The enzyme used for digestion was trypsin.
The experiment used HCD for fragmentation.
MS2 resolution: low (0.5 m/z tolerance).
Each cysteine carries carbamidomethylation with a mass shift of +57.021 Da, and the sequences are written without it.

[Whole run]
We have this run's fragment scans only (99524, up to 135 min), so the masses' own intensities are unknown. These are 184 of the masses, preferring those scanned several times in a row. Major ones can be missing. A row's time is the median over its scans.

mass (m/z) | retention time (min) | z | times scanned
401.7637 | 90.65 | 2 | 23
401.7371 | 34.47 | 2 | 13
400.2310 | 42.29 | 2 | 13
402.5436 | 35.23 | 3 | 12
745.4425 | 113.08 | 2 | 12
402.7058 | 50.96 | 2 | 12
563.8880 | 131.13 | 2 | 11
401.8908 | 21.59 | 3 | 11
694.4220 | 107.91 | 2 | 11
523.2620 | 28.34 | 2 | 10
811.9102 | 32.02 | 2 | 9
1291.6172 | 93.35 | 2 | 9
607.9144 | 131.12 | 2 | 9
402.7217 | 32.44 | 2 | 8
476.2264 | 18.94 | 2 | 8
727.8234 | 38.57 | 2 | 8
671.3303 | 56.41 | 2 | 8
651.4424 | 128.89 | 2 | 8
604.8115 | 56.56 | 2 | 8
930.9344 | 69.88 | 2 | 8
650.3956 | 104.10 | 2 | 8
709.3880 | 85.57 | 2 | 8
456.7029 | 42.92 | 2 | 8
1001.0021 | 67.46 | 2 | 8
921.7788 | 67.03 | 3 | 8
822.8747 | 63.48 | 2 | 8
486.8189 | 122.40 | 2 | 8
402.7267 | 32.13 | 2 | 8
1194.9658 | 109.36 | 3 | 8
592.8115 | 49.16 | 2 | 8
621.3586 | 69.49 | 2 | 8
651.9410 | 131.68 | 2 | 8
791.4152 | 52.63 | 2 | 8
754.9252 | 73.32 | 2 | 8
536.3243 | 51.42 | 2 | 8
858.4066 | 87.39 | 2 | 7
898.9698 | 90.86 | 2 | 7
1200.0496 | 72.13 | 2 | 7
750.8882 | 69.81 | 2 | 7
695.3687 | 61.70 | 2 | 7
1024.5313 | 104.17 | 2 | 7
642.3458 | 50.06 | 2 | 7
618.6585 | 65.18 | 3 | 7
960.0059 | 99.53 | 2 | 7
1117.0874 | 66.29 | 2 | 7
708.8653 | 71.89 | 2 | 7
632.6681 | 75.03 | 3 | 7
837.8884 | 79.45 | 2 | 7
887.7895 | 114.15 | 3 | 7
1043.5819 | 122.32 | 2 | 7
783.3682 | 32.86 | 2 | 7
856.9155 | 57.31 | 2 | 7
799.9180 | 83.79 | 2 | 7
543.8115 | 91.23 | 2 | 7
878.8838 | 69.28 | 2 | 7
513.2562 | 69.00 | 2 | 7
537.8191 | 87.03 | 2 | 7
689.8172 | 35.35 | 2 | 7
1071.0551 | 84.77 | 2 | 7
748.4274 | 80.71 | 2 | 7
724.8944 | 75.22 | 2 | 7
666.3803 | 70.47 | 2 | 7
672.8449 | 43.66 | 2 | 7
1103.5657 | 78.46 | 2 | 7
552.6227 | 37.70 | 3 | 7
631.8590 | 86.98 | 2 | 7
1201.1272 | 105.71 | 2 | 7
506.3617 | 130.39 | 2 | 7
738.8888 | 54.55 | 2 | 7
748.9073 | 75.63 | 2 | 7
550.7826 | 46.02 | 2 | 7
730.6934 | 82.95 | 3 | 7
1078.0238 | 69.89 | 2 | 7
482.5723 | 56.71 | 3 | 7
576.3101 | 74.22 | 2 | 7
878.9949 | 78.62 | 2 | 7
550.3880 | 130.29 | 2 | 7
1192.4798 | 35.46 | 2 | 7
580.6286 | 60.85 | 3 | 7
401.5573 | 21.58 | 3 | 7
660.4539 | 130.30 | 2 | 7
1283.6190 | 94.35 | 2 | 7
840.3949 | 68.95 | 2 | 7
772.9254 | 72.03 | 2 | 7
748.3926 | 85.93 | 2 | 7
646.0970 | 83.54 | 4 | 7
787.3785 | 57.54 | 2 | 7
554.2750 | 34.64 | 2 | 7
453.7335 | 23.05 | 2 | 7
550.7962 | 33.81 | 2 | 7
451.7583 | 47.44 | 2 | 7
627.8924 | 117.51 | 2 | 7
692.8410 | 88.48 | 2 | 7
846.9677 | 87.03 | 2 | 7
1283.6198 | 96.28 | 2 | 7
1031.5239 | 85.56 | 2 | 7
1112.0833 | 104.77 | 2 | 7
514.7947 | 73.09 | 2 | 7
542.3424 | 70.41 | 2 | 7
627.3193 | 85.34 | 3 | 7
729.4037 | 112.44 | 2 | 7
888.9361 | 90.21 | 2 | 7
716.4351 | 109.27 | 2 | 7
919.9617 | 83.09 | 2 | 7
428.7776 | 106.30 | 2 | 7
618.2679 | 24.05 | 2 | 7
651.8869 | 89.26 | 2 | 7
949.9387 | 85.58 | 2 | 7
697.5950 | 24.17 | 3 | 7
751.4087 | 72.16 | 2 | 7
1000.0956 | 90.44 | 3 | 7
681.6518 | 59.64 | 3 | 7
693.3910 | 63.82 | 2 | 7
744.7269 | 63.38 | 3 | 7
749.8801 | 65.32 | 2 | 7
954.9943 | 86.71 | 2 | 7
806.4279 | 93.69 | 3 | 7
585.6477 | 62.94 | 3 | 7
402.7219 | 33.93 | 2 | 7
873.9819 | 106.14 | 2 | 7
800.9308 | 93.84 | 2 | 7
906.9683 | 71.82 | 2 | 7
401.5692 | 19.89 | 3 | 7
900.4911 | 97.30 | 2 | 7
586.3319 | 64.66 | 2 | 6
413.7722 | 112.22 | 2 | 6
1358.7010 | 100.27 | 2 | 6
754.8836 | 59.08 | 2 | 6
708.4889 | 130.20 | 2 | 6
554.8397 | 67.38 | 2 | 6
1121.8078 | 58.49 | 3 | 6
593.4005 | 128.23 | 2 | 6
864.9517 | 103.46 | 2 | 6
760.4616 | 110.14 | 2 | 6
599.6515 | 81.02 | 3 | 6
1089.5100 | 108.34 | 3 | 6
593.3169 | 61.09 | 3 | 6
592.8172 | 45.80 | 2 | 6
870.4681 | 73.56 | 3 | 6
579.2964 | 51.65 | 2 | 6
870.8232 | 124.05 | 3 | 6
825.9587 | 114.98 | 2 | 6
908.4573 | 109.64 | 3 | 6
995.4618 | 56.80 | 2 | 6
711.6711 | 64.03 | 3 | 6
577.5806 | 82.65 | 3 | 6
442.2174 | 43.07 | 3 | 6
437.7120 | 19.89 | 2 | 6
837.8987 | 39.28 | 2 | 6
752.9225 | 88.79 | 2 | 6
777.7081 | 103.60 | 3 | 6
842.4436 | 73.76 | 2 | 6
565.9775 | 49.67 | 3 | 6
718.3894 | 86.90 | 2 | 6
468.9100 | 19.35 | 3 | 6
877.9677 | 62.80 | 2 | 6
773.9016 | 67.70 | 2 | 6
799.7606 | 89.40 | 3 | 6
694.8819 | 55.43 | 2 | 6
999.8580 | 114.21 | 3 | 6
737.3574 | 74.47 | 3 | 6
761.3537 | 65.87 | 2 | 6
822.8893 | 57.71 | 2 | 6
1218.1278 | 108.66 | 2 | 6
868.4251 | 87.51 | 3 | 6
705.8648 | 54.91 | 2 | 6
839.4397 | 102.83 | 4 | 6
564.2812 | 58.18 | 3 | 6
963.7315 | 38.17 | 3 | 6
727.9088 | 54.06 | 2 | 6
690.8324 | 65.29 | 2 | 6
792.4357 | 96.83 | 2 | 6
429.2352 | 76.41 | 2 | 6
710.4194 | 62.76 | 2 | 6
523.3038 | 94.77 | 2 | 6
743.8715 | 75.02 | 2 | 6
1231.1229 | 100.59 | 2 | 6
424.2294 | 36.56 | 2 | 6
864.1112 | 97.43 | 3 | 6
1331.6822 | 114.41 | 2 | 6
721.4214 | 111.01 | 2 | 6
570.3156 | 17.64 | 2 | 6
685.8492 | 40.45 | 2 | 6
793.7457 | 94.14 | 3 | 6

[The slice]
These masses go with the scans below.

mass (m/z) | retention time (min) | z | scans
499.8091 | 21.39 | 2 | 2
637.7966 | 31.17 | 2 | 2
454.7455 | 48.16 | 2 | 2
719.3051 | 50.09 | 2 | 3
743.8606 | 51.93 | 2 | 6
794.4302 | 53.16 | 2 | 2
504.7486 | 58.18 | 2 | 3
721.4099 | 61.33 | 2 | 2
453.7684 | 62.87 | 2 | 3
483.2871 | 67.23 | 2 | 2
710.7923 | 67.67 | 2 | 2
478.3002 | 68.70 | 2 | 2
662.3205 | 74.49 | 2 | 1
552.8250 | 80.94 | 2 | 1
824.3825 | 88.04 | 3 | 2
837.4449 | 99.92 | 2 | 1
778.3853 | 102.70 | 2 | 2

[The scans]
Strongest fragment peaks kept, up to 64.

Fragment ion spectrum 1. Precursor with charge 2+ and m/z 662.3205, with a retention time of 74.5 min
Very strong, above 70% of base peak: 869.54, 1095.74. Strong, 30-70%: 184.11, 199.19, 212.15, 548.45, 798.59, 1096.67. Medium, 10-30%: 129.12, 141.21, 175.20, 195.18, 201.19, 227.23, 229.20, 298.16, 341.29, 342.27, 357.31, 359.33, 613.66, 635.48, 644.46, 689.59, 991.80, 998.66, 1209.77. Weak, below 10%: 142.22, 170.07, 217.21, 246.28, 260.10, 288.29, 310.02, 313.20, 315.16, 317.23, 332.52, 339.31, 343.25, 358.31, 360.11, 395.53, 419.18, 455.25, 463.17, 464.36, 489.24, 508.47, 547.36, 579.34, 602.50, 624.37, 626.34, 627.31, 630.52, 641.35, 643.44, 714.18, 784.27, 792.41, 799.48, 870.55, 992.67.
Marked peaks:
  175.20 y1
  246.28 y2
  359.33 y3
  635.48 y5
  798.59 y6
  869.54 y7
  998.66 y8
  1095.74 y9
  548.45 y9^2
  1209.77 y10
  229.20 b2
  455.25 b4
  341.29 y3-H2O
  342.27 y3-NH3
  212.15 b2-NH3
  201.19 a2
  298.16 a3
  799.48 y6+i
  870.55 y7+i
  1096.67 y9+i
ID: NNPEAYFELAR - near certain

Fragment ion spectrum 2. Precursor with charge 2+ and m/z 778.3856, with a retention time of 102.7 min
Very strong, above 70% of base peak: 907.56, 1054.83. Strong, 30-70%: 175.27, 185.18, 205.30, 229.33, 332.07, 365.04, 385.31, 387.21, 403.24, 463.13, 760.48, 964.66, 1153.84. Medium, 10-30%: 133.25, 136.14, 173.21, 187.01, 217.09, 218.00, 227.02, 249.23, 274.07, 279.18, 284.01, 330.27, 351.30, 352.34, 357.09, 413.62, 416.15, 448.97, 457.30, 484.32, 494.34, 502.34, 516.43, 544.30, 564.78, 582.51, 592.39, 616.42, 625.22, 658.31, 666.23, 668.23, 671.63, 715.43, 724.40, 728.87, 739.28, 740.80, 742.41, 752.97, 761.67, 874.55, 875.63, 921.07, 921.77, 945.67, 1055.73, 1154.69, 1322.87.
Marked peaks:
  365.04 y3
  592.39 y5
  907.56 y8
  1054.83 y9
  1153.84 y10
  217.09 b2
  332.07 b3
  403.24 b4
  502.34 b5
  964.66 b9
  385.31 b4-H2O
  484.32 b5-H2O
  1055.73 y9+i
  1154.69 y10+i
ID: TDDAVFDTVVQFAK - near certain

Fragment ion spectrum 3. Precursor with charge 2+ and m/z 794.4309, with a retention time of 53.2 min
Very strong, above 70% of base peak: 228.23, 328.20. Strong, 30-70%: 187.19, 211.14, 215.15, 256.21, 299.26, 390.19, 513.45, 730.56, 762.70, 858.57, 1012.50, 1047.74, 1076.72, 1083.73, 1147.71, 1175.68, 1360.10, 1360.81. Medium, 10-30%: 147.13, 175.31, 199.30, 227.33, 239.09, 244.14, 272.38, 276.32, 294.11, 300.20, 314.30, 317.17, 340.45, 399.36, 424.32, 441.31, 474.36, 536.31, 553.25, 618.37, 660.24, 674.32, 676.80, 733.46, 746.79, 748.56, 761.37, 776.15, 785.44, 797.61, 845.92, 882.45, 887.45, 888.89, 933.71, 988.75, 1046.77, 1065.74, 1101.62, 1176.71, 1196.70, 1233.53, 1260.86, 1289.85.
Marked peaks:
  175.31 y1
  317.17 y3
  513.45 y5
  660.24 y6
  1076.72 y10
  1147.71 y11
  1260.86 y12
  215.15 b2
  328.20 b3
  441.31 b4
  228.23 y2-H2O
  299.26 y3-H2O
  399.36 y4-NH3
  797.61 b8-NH3
  187.19 a2
  785.44 precursor-H2O^2
ID: TILIANTSNM[+15.9949]PVAAR - near certain

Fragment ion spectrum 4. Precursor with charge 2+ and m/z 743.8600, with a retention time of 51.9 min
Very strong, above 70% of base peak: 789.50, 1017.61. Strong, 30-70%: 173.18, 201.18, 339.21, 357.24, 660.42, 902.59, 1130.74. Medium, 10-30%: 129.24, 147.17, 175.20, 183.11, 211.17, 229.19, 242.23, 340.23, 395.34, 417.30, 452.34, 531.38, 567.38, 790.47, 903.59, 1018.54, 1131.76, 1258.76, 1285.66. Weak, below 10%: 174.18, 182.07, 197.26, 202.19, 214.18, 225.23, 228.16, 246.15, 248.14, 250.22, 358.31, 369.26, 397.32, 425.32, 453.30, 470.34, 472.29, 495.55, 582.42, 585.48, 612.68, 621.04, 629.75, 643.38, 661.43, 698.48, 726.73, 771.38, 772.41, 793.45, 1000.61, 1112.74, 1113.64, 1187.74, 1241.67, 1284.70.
Marked peaks:
  175.20 y1
  417.30 y4
  531.38 y5
  660.42 y6
  789.50 y7
  395.34 y7^2
  902.59 y8
  1017.61 y9
  1130.74 y10
  1258.76 y11
  229.19 b2
  357.24 b3
  470.34 b4
  585.48 b5
  698.48 b6
  643.38 y6-NH3
  771.38 y7-H2O
  772.41 y7-NH3
  1000.61 y9-NH3
  1112.74 y10-H2O
  1241.67 y11-NH3
  621.04 y11-H2O^2
  211.17 b2-H2O
  339.21 b3-H2O
  452.34 b4-H2O
  567.38 b5-H2O
  201.18 a2
  1284.70 a12
  358.31 b3+i
  661.43 y6+i
  790.47 y7+i
  903.59 y8+i
  1018.54 y9+i
  1131.76 y10+i
ID: EVQLDIEENGGQR - near certain

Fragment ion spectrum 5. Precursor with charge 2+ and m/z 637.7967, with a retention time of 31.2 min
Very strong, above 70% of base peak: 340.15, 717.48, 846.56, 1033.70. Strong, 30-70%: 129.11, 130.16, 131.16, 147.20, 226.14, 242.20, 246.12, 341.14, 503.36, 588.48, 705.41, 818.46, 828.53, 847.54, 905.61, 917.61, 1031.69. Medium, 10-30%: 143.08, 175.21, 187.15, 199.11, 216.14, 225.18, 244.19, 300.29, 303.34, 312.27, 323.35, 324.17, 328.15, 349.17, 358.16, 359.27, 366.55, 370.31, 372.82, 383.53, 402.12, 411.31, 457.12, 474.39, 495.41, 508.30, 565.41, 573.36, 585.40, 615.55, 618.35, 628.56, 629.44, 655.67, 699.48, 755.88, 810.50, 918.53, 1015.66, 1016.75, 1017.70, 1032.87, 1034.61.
Marked peaks:
  147.20 y1
  474.39 y4
  588.48 y5
  717.48 y6
  846.56 y7
  917.61 y8
  1031.69 y9
  573.36 y10^2
  244.19 b2
  358.16 b3
  129.11 y1-H2O
  699.48 y6-H2O
  226.14 b2-H2O
  340.15 b3-H2O
  411.31 b4-H2O
  216.14 a2
  359.27 y3 or y6^2
  847.54 y7+i
  918.53 y8+i
  1032.87 y9+i
ID: ENNAEENDLVK - near certain

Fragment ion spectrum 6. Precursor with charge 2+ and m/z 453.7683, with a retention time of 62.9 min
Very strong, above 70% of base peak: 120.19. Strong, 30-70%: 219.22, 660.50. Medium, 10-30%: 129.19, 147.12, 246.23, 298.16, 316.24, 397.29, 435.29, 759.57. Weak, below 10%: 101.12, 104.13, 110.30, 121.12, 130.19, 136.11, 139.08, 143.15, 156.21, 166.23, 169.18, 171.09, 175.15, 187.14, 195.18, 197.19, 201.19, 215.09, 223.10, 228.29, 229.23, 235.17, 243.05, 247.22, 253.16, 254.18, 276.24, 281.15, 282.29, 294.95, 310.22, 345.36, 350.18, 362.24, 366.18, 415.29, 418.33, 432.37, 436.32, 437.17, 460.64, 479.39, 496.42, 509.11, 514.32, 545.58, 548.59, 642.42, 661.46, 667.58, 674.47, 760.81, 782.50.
Marked peaks:
  147.12 y1
  246.23 y2
  345.36 y3
  432.37 y4
  545.58 y5
  660.50 y6
  759.57 y7
  247.22 b2
  362.24 b3
  661.46 b6
  129.19 y1-H2O
  228.29 y2-H2O
  219.22 a2
ID: FVDLSVVK - near certain

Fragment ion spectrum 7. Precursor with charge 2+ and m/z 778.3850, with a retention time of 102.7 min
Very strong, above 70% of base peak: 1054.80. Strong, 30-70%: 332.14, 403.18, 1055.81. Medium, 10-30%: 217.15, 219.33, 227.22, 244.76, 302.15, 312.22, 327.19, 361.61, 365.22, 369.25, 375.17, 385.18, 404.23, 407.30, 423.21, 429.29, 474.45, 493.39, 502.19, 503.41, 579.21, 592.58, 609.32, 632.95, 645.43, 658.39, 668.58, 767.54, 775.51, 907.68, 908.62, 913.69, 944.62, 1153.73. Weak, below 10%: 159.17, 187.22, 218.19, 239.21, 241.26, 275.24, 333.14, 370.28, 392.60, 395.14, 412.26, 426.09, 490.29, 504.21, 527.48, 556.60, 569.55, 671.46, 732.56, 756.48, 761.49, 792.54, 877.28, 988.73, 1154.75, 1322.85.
Same precursor as scan 2 and at about the same time. Shared peaks include scan 2's b3, b4, b5, y3, y5, y8, y9 and y10.
Marked peaks:
  365.22 y3
  493.39 y4
  592.58 y5
  792.54 y7
  907.68 y8
  1054.80 y9
  1153.73 y10
  217.15 b2
  332.14 b3
  403.18 b4
  502.19 b5
  775.51 y7-NH3
  385.18 b4-H2O
  375.17 a4
  404.23 b4+i
  1055.81 y9+i
  1154.75 y10+i
ID: TDDAVFDTVVQFAK - near certain

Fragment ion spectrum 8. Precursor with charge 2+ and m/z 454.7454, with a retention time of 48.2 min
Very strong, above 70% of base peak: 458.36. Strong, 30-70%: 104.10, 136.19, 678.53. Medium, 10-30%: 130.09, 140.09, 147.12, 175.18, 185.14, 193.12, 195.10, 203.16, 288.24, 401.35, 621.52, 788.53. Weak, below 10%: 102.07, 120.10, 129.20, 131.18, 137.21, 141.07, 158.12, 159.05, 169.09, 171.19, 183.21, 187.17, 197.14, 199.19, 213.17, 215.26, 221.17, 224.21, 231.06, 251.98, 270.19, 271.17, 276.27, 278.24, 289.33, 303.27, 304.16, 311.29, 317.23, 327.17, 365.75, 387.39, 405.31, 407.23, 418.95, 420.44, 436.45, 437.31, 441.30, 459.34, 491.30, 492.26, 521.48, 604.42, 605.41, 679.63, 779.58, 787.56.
Marked peaks:
  175.18 y1
  401.35 y3
  458.36 y4
  621.52 y5
  678.53 y6
  779.58 y7
  213.17 b2-H2O
  102.07 a1
  203.16 a2
  288.24 b3 or y2
  136.19 immonium Y
  459.34 y4+i
  679.63 y6+i
ID: ETGYGLIR - near certain

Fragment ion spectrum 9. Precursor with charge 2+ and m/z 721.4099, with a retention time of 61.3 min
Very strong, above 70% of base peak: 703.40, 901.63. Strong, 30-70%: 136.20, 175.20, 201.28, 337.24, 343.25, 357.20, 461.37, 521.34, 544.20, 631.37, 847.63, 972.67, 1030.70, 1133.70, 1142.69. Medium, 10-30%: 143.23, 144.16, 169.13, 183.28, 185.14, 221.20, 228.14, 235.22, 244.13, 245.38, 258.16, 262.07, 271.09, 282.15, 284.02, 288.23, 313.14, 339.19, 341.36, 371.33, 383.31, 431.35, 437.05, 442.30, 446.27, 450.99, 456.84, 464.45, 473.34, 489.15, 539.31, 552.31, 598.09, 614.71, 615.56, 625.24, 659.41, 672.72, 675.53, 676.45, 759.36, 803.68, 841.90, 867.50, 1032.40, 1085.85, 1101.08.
Marked peaks:
  175.20 y1
  288.23 y2
  473.34 y4
  544.20 y5
  901.63 y9
  972.67 y10
  1085.85 y11
  1142.69 y12
  201.28 b2
  357.20 b4
  183.28 b2-H2O
  282.15 b3-H2O
  339.19 b4-H2O
  442.30 a5 or y9-H2O^2
ID: VTVGLAGTQAAANLR - near certain

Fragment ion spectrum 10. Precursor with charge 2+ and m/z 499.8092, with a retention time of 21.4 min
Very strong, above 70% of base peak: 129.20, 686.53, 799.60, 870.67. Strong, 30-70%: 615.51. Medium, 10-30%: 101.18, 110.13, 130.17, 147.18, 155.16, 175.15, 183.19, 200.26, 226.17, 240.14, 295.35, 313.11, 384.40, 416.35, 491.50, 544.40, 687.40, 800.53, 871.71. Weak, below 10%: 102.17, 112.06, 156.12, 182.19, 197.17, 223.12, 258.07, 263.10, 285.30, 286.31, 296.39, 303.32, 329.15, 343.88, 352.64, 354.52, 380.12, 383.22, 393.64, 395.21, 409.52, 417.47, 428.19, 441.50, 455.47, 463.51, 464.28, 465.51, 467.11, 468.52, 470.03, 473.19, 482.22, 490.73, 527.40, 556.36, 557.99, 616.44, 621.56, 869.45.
Marked peaks:
  175.15 y1
  303.32 y2
  416.35 y3
  544.40 y4
  615.51 y5
  686.53 y6
  343.88 y6^2
  799.60 y7
  870.67 y8
  200.26 b2
  384.40 b4
  455.47 b5
  286.31 y2-NH3
  527.40 y4-NH3
  182.19 b2-H2O
  183.19 b2-NH3
  295.35 b3-H2O
  101.18 a1
  616.44 y5+i
  687.40 y6+i
  800.53 y7+i
  871.71 y8+i
ID: KAIAAQIQR - near certain

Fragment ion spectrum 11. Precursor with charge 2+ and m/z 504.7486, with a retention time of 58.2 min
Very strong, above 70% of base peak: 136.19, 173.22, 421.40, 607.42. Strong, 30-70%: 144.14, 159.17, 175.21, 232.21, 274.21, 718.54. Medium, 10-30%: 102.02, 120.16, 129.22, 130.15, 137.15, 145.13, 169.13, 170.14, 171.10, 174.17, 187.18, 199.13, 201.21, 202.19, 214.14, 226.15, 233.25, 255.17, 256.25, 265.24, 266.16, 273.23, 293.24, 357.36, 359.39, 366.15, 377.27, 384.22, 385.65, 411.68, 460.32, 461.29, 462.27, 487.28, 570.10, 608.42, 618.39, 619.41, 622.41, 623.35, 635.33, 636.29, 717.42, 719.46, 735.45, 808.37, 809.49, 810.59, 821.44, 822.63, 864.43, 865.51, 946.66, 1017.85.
Marked peaks:
  175.21 y1
  421.40 y3
  607.42 y4
  735.45 y5
  822.63 y6
  187.18 b2
  169.13 b2-H2O
  384.22 b4-H2O
  717.42 b6-H2O
  274.21 b3 or y2
  120.16 immonium F
  608.42 y4+i
ID: EGSQWFVR - near certain

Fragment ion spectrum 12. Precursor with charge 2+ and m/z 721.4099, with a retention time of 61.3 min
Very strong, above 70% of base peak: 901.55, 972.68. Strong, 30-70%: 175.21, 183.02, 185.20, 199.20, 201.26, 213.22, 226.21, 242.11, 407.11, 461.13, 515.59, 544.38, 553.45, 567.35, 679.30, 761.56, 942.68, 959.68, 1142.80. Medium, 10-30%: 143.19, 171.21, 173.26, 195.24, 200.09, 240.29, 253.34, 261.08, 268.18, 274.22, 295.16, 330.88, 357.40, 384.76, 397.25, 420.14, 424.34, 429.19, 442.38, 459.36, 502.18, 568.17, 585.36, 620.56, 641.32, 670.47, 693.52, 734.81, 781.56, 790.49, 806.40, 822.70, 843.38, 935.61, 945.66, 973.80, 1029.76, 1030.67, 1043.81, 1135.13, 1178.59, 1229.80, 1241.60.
The same precursor as scan 9 and at about the same time. The peaks in common include scan 9's b2, b4, y1, y5, y9, y10 and y12.
Marked peaks:
  175.21 y1
  544.38 y5
  901.55 y9
  972.68 y10
  1142.80 y12
  201.26 b2
  357.40 b4
  173.26 a2
  442.38 a5
  973.80 y10+i
ID: VTVGLAGTQAAANLR - near certain

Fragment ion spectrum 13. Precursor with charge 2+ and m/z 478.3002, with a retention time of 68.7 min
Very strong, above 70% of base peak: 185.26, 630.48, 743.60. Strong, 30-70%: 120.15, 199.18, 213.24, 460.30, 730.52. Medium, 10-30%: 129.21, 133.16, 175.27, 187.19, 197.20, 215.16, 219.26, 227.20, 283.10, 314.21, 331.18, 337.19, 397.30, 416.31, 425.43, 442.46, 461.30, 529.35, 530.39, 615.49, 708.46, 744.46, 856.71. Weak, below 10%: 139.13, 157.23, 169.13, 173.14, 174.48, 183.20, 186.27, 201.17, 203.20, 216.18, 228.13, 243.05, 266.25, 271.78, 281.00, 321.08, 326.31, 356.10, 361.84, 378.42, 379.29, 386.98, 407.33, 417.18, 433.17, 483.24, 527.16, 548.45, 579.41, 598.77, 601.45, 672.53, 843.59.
Marked peaks:
  175.27 y1
  331.18 y3
  460.30 y4
  630.48 y6
  743.60 y7
  856.71 y8
  213.24 b2
  326.31 b3
  157.23 y1-H2O
  185.26 a2
  461.30 y4+i
  744.46 y7+i
ID: VLLGLEGVR - near certain

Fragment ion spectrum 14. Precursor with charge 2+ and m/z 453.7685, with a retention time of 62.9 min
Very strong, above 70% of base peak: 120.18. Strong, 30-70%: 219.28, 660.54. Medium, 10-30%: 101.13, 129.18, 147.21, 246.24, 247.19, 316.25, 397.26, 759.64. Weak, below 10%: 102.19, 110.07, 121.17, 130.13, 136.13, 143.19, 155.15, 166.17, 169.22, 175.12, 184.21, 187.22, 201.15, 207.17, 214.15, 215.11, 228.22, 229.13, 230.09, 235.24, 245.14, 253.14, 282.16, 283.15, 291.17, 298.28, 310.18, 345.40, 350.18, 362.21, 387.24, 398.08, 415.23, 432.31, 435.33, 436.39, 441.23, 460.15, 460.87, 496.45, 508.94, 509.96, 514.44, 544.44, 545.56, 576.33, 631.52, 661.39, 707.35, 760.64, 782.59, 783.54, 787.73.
Same precursor as scan 6 and at about the same time. Shared peaks include scan 6's b2, b3, y1, y2, y3, y4, y6 and y7.
Marked peaks:
  147.21 y1
  246.24 y2
  345.40 y3
  432.31 y4
  660.54 y6
  759.64 y7
  247.19 b2
  362.21 b3
  129.18 y1-H2O
  228.22 y2-H2O
  415.23 y4-NH3
  544.44 b5-H2O
  219.28 a2
ID: FVDLSVVK - near certain

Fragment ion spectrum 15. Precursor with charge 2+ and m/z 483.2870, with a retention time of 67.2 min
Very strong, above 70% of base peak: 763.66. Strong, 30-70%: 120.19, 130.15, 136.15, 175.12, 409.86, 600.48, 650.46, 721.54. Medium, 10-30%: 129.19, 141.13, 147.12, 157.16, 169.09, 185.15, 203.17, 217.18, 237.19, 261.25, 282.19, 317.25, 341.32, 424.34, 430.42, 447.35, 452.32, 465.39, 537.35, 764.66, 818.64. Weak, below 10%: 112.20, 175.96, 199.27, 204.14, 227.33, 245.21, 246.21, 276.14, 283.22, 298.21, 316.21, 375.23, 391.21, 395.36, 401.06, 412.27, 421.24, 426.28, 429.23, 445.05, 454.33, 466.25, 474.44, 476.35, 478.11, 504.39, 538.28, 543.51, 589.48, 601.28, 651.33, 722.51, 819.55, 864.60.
Marked peaks:
  147.12 y1
  317.25 y3
  430.42 y4
  543.51 y5
  600.48 y6
  763.66 y7
  864.60 y8
  203.17 b2
  819.55 b8
  129.19 y1-H2O
  130.15 y1-NH3
  185.15 b2-H2O
  175.12 a2
  474.44 precursor-H2O^2
  136.15 immonium Y
  601.28 y6+i
  764.66 y7+i
ID: TTYGILGIK - near certain

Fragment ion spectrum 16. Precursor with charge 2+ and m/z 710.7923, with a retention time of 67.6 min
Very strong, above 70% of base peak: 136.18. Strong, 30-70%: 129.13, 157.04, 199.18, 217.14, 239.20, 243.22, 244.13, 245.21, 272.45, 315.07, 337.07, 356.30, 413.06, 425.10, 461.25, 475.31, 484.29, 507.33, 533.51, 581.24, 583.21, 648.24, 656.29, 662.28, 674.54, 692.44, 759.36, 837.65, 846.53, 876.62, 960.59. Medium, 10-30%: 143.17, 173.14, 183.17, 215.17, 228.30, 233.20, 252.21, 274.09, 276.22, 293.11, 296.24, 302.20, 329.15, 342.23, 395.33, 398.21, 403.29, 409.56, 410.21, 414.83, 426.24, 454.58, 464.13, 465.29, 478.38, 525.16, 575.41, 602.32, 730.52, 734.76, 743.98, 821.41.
Marked peaks:
  533.51 y4
  759.36 y6
  846.53 y7
  960.59 y8
  183.17 b2
  461.25 b4
  575.41 b5
  662.28 y5 or b6
  136.18 immonium Y
ID: [-17.0265]-QADYNSPEGWDR - near certain

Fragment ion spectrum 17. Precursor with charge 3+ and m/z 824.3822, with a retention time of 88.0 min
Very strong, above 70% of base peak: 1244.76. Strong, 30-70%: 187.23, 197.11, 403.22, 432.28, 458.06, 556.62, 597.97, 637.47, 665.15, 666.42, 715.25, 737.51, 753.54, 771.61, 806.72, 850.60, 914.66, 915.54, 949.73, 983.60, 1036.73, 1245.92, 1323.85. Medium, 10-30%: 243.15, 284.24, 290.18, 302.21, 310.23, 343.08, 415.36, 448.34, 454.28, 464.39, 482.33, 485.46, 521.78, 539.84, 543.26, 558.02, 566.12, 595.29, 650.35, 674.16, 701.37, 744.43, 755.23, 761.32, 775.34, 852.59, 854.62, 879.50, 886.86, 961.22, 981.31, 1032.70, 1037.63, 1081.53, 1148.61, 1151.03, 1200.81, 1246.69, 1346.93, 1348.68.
Marked peaks:
  448.34 y4
  666.42 y6
  737.51 y7
  850.60 y8
  1036.73 y10
  1323.85 y13
  556.62 b5
  343.08 b7^2
  914.66 b9
  458.06 b9^2
  1148.61 b11
  674.16 b13-H2O^2
  1037.63 y10+i
ID: RDNLGAGTEYASEADALAAFDEGK - very likely

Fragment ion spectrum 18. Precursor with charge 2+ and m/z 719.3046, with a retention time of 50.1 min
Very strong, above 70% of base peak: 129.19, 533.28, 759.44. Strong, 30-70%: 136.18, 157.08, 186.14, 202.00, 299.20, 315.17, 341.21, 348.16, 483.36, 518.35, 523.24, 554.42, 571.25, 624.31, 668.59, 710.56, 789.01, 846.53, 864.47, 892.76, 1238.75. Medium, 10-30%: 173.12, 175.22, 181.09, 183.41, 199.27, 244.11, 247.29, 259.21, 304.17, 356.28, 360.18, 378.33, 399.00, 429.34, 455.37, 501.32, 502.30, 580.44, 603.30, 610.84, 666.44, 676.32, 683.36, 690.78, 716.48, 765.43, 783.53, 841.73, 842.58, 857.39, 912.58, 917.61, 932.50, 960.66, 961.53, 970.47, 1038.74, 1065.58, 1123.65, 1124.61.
Compared with scan 16, this peptide measures about 17.02 Da heavier. Recurring here: scan 16's y4, y6 and y7.
Marked peaks:
  175.22 y1
  533.28 y4
  759.44 y6
  846.53 y7
  1123.65 y9
  1238.75 y10
  315.17 b3
  710.56 precursor-H2O^2
  136.18 immonium Y
  1124.61 y9+i
ID: QADYNSPEGWDR - near certain

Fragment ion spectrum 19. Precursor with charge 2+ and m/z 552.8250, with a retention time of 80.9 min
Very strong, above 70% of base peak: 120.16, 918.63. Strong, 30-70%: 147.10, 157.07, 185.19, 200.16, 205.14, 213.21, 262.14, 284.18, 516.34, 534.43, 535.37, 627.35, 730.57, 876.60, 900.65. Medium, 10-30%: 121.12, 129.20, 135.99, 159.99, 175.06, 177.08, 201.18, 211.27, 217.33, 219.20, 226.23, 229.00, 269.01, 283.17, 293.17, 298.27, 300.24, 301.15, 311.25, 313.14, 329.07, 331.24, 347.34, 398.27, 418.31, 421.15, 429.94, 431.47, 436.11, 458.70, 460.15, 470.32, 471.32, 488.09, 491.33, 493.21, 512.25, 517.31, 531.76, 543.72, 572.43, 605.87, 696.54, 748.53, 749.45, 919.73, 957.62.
Marked peaks:
  147.10 y1
  331.24 y3
  730.57 y7
  900.65 y9
  957.62 y10
  205.14 b2
  262.14 b3
  129.20 y1-H2O
  177.08 a2
  347.34 a4
  543.72 precursor-H2O^2
ID: FGGLSQLAALK - near certain

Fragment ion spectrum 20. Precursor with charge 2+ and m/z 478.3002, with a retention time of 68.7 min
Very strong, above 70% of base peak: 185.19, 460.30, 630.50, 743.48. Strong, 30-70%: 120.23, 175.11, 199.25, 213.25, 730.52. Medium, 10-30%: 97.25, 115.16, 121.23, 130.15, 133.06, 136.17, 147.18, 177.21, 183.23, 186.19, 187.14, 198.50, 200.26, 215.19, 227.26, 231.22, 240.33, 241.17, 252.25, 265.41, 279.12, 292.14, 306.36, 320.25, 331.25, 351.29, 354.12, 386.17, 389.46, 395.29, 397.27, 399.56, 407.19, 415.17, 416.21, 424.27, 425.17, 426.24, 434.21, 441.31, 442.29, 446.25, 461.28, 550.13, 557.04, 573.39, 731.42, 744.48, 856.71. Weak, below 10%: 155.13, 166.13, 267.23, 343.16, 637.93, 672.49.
Same precursor as scan 13 and at about the same time. The peaks in common include scan 13's b2, y1, y3, y4, y6, y7 and y8.
Marked peaks:
  175.11 y1
  331.25 y3
  460.30 y4
  573.39 y5
  630.50 y6
  743.48 y7
  856.71 y8
  213.25 b2
  442.29 y4-H2O
  185.19 a2
  461.28 y4+i
  744.48 y7+i
ID: VLLGLEGVR - near certain

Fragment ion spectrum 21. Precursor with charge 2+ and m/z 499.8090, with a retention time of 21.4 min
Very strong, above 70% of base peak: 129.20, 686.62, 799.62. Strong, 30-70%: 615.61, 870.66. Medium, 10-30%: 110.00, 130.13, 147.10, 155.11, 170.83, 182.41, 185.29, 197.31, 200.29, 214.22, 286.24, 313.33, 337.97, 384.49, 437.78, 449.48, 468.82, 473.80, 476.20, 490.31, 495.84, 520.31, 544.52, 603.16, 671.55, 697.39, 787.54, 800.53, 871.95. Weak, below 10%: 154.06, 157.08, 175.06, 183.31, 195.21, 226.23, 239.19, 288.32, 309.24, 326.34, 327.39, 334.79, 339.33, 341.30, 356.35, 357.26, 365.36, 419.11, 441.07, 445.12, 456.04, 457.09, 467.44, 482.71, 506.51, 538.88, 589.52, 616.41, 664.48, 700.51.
The same precursor as scan 10 and at about the same time. Recurring here: scan 10's b2, b4, y4, y5, y6, y7 and y8.
Marked peaks:
  544.52 y4
  615.61 y5
  686.62 y6
  799.62 y7
  870.66 y8
  200.29 b2
  313.33 b3
  384.49 b4
  356.35 a4
  800.53 y7+i
ID: KAIAAQIQR - near certain

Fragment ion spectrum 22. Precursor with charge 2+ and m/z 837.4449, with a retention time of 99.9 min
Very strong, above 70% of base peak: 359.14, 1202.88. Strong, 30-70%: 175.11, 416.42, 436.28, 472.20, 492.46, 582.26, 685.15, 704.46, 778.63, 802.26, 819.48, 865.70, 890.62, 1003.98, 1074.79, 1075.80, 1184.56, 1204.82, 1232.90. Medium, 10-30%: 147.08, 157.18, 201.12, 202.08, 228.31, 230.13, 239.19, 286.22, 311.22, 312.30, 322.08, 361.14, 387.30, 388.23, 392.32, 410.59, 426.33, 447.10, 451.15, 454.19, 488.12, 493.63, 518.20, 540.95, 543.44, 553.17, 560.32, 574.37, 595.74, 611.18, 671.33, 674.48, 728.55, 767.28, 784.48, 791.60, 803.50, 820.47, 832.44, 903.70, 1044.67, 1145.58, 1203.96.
Marked peaks:
  175.11 y1
  704.46 y7
  890.62 y9
  1074.79 y11
  1145.58 y12
  1202.88 y13
  359.14 b4
  472.20 b5
  671.33 b8
  784.48 b9
  157.18 y1-H2O
  574.37 y6-NH3
  454.19 b5-H2O
  582.26 b7-H2O
  1075.80 y11+i
  1203.96 y13+i
ID: SGVDLGAALSVINASSGR - near certain

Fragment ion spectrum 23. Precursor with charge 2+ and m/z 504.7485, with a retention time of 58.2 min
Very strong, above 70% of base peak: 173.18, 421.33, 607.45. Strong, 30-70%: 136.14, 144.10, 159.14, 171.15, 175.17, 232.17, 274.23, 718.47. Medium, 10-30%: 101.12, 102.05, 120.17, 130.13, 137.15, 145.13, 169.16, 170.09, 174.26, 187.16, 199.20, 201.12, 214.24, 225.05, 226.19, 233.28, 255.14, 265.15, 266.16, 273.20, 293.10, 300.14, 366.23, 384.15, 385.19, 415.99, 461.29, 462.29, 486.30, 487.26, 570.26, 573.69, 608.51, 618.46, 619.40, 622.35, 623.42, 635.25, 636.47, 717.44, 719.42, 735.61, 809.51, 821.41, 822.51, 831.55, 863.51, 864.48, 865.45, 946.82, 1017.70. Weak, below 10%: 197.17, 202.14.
The same precursor as scan 11 and at about the same time. Shared peaks include scan 11's b2, y1, y3, y4, y5 and y6.
Marked peaks:
  175.17 y1
  274.23 y2
  421.33 y3
  607.45 y4
  735.61 y5
  822.51 y6
  187.16 b2
  169.16 b2-H2O
  384.15 b4-H2O
  570.26 b5-H2O
  102.05 a1
  717.44 b6-H2O or y5-H2O
  120.17 immonium F
  608.51 y4+i
ID: EGSQWFVR - near certain

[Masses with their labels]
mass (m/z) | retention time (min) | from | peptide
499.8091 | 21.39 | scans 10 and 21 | KAIAAQIQR
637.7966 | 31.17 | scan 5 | ENNAEENDLVK
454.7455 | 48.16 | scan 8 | ETGYGLIR
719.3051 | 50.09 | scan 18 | QADYNSPEGWDR
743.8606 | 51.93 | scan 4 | EVQLDIEENGGQR
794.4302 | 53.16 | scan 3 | TILIANTSNM[+15.9949]PVAAR
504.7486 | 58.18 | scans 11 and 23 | EGSQWFVR
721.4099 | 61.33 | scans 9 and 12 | VTVGLAGTQAAANLR
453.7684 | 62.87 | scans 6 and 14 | FVDLSVVK
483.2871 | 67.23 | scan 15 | TTYGILGIK
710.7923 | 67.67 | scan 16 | [-17.0265]-QADYNSPEGWDR
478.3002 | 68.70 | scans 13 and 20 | VLLGLEGVR
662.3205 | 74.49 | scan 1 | NNPEAYFELAR
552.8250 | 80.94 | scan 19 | FGGLSQLAALK
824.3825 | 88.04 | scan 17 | RDNLGAGTEYASEADALAAFDEGK
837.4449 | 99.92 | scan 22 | SGVDLGAALSVINASSGR
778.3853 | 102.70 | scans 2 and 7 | TDDAVFDTVVQFAK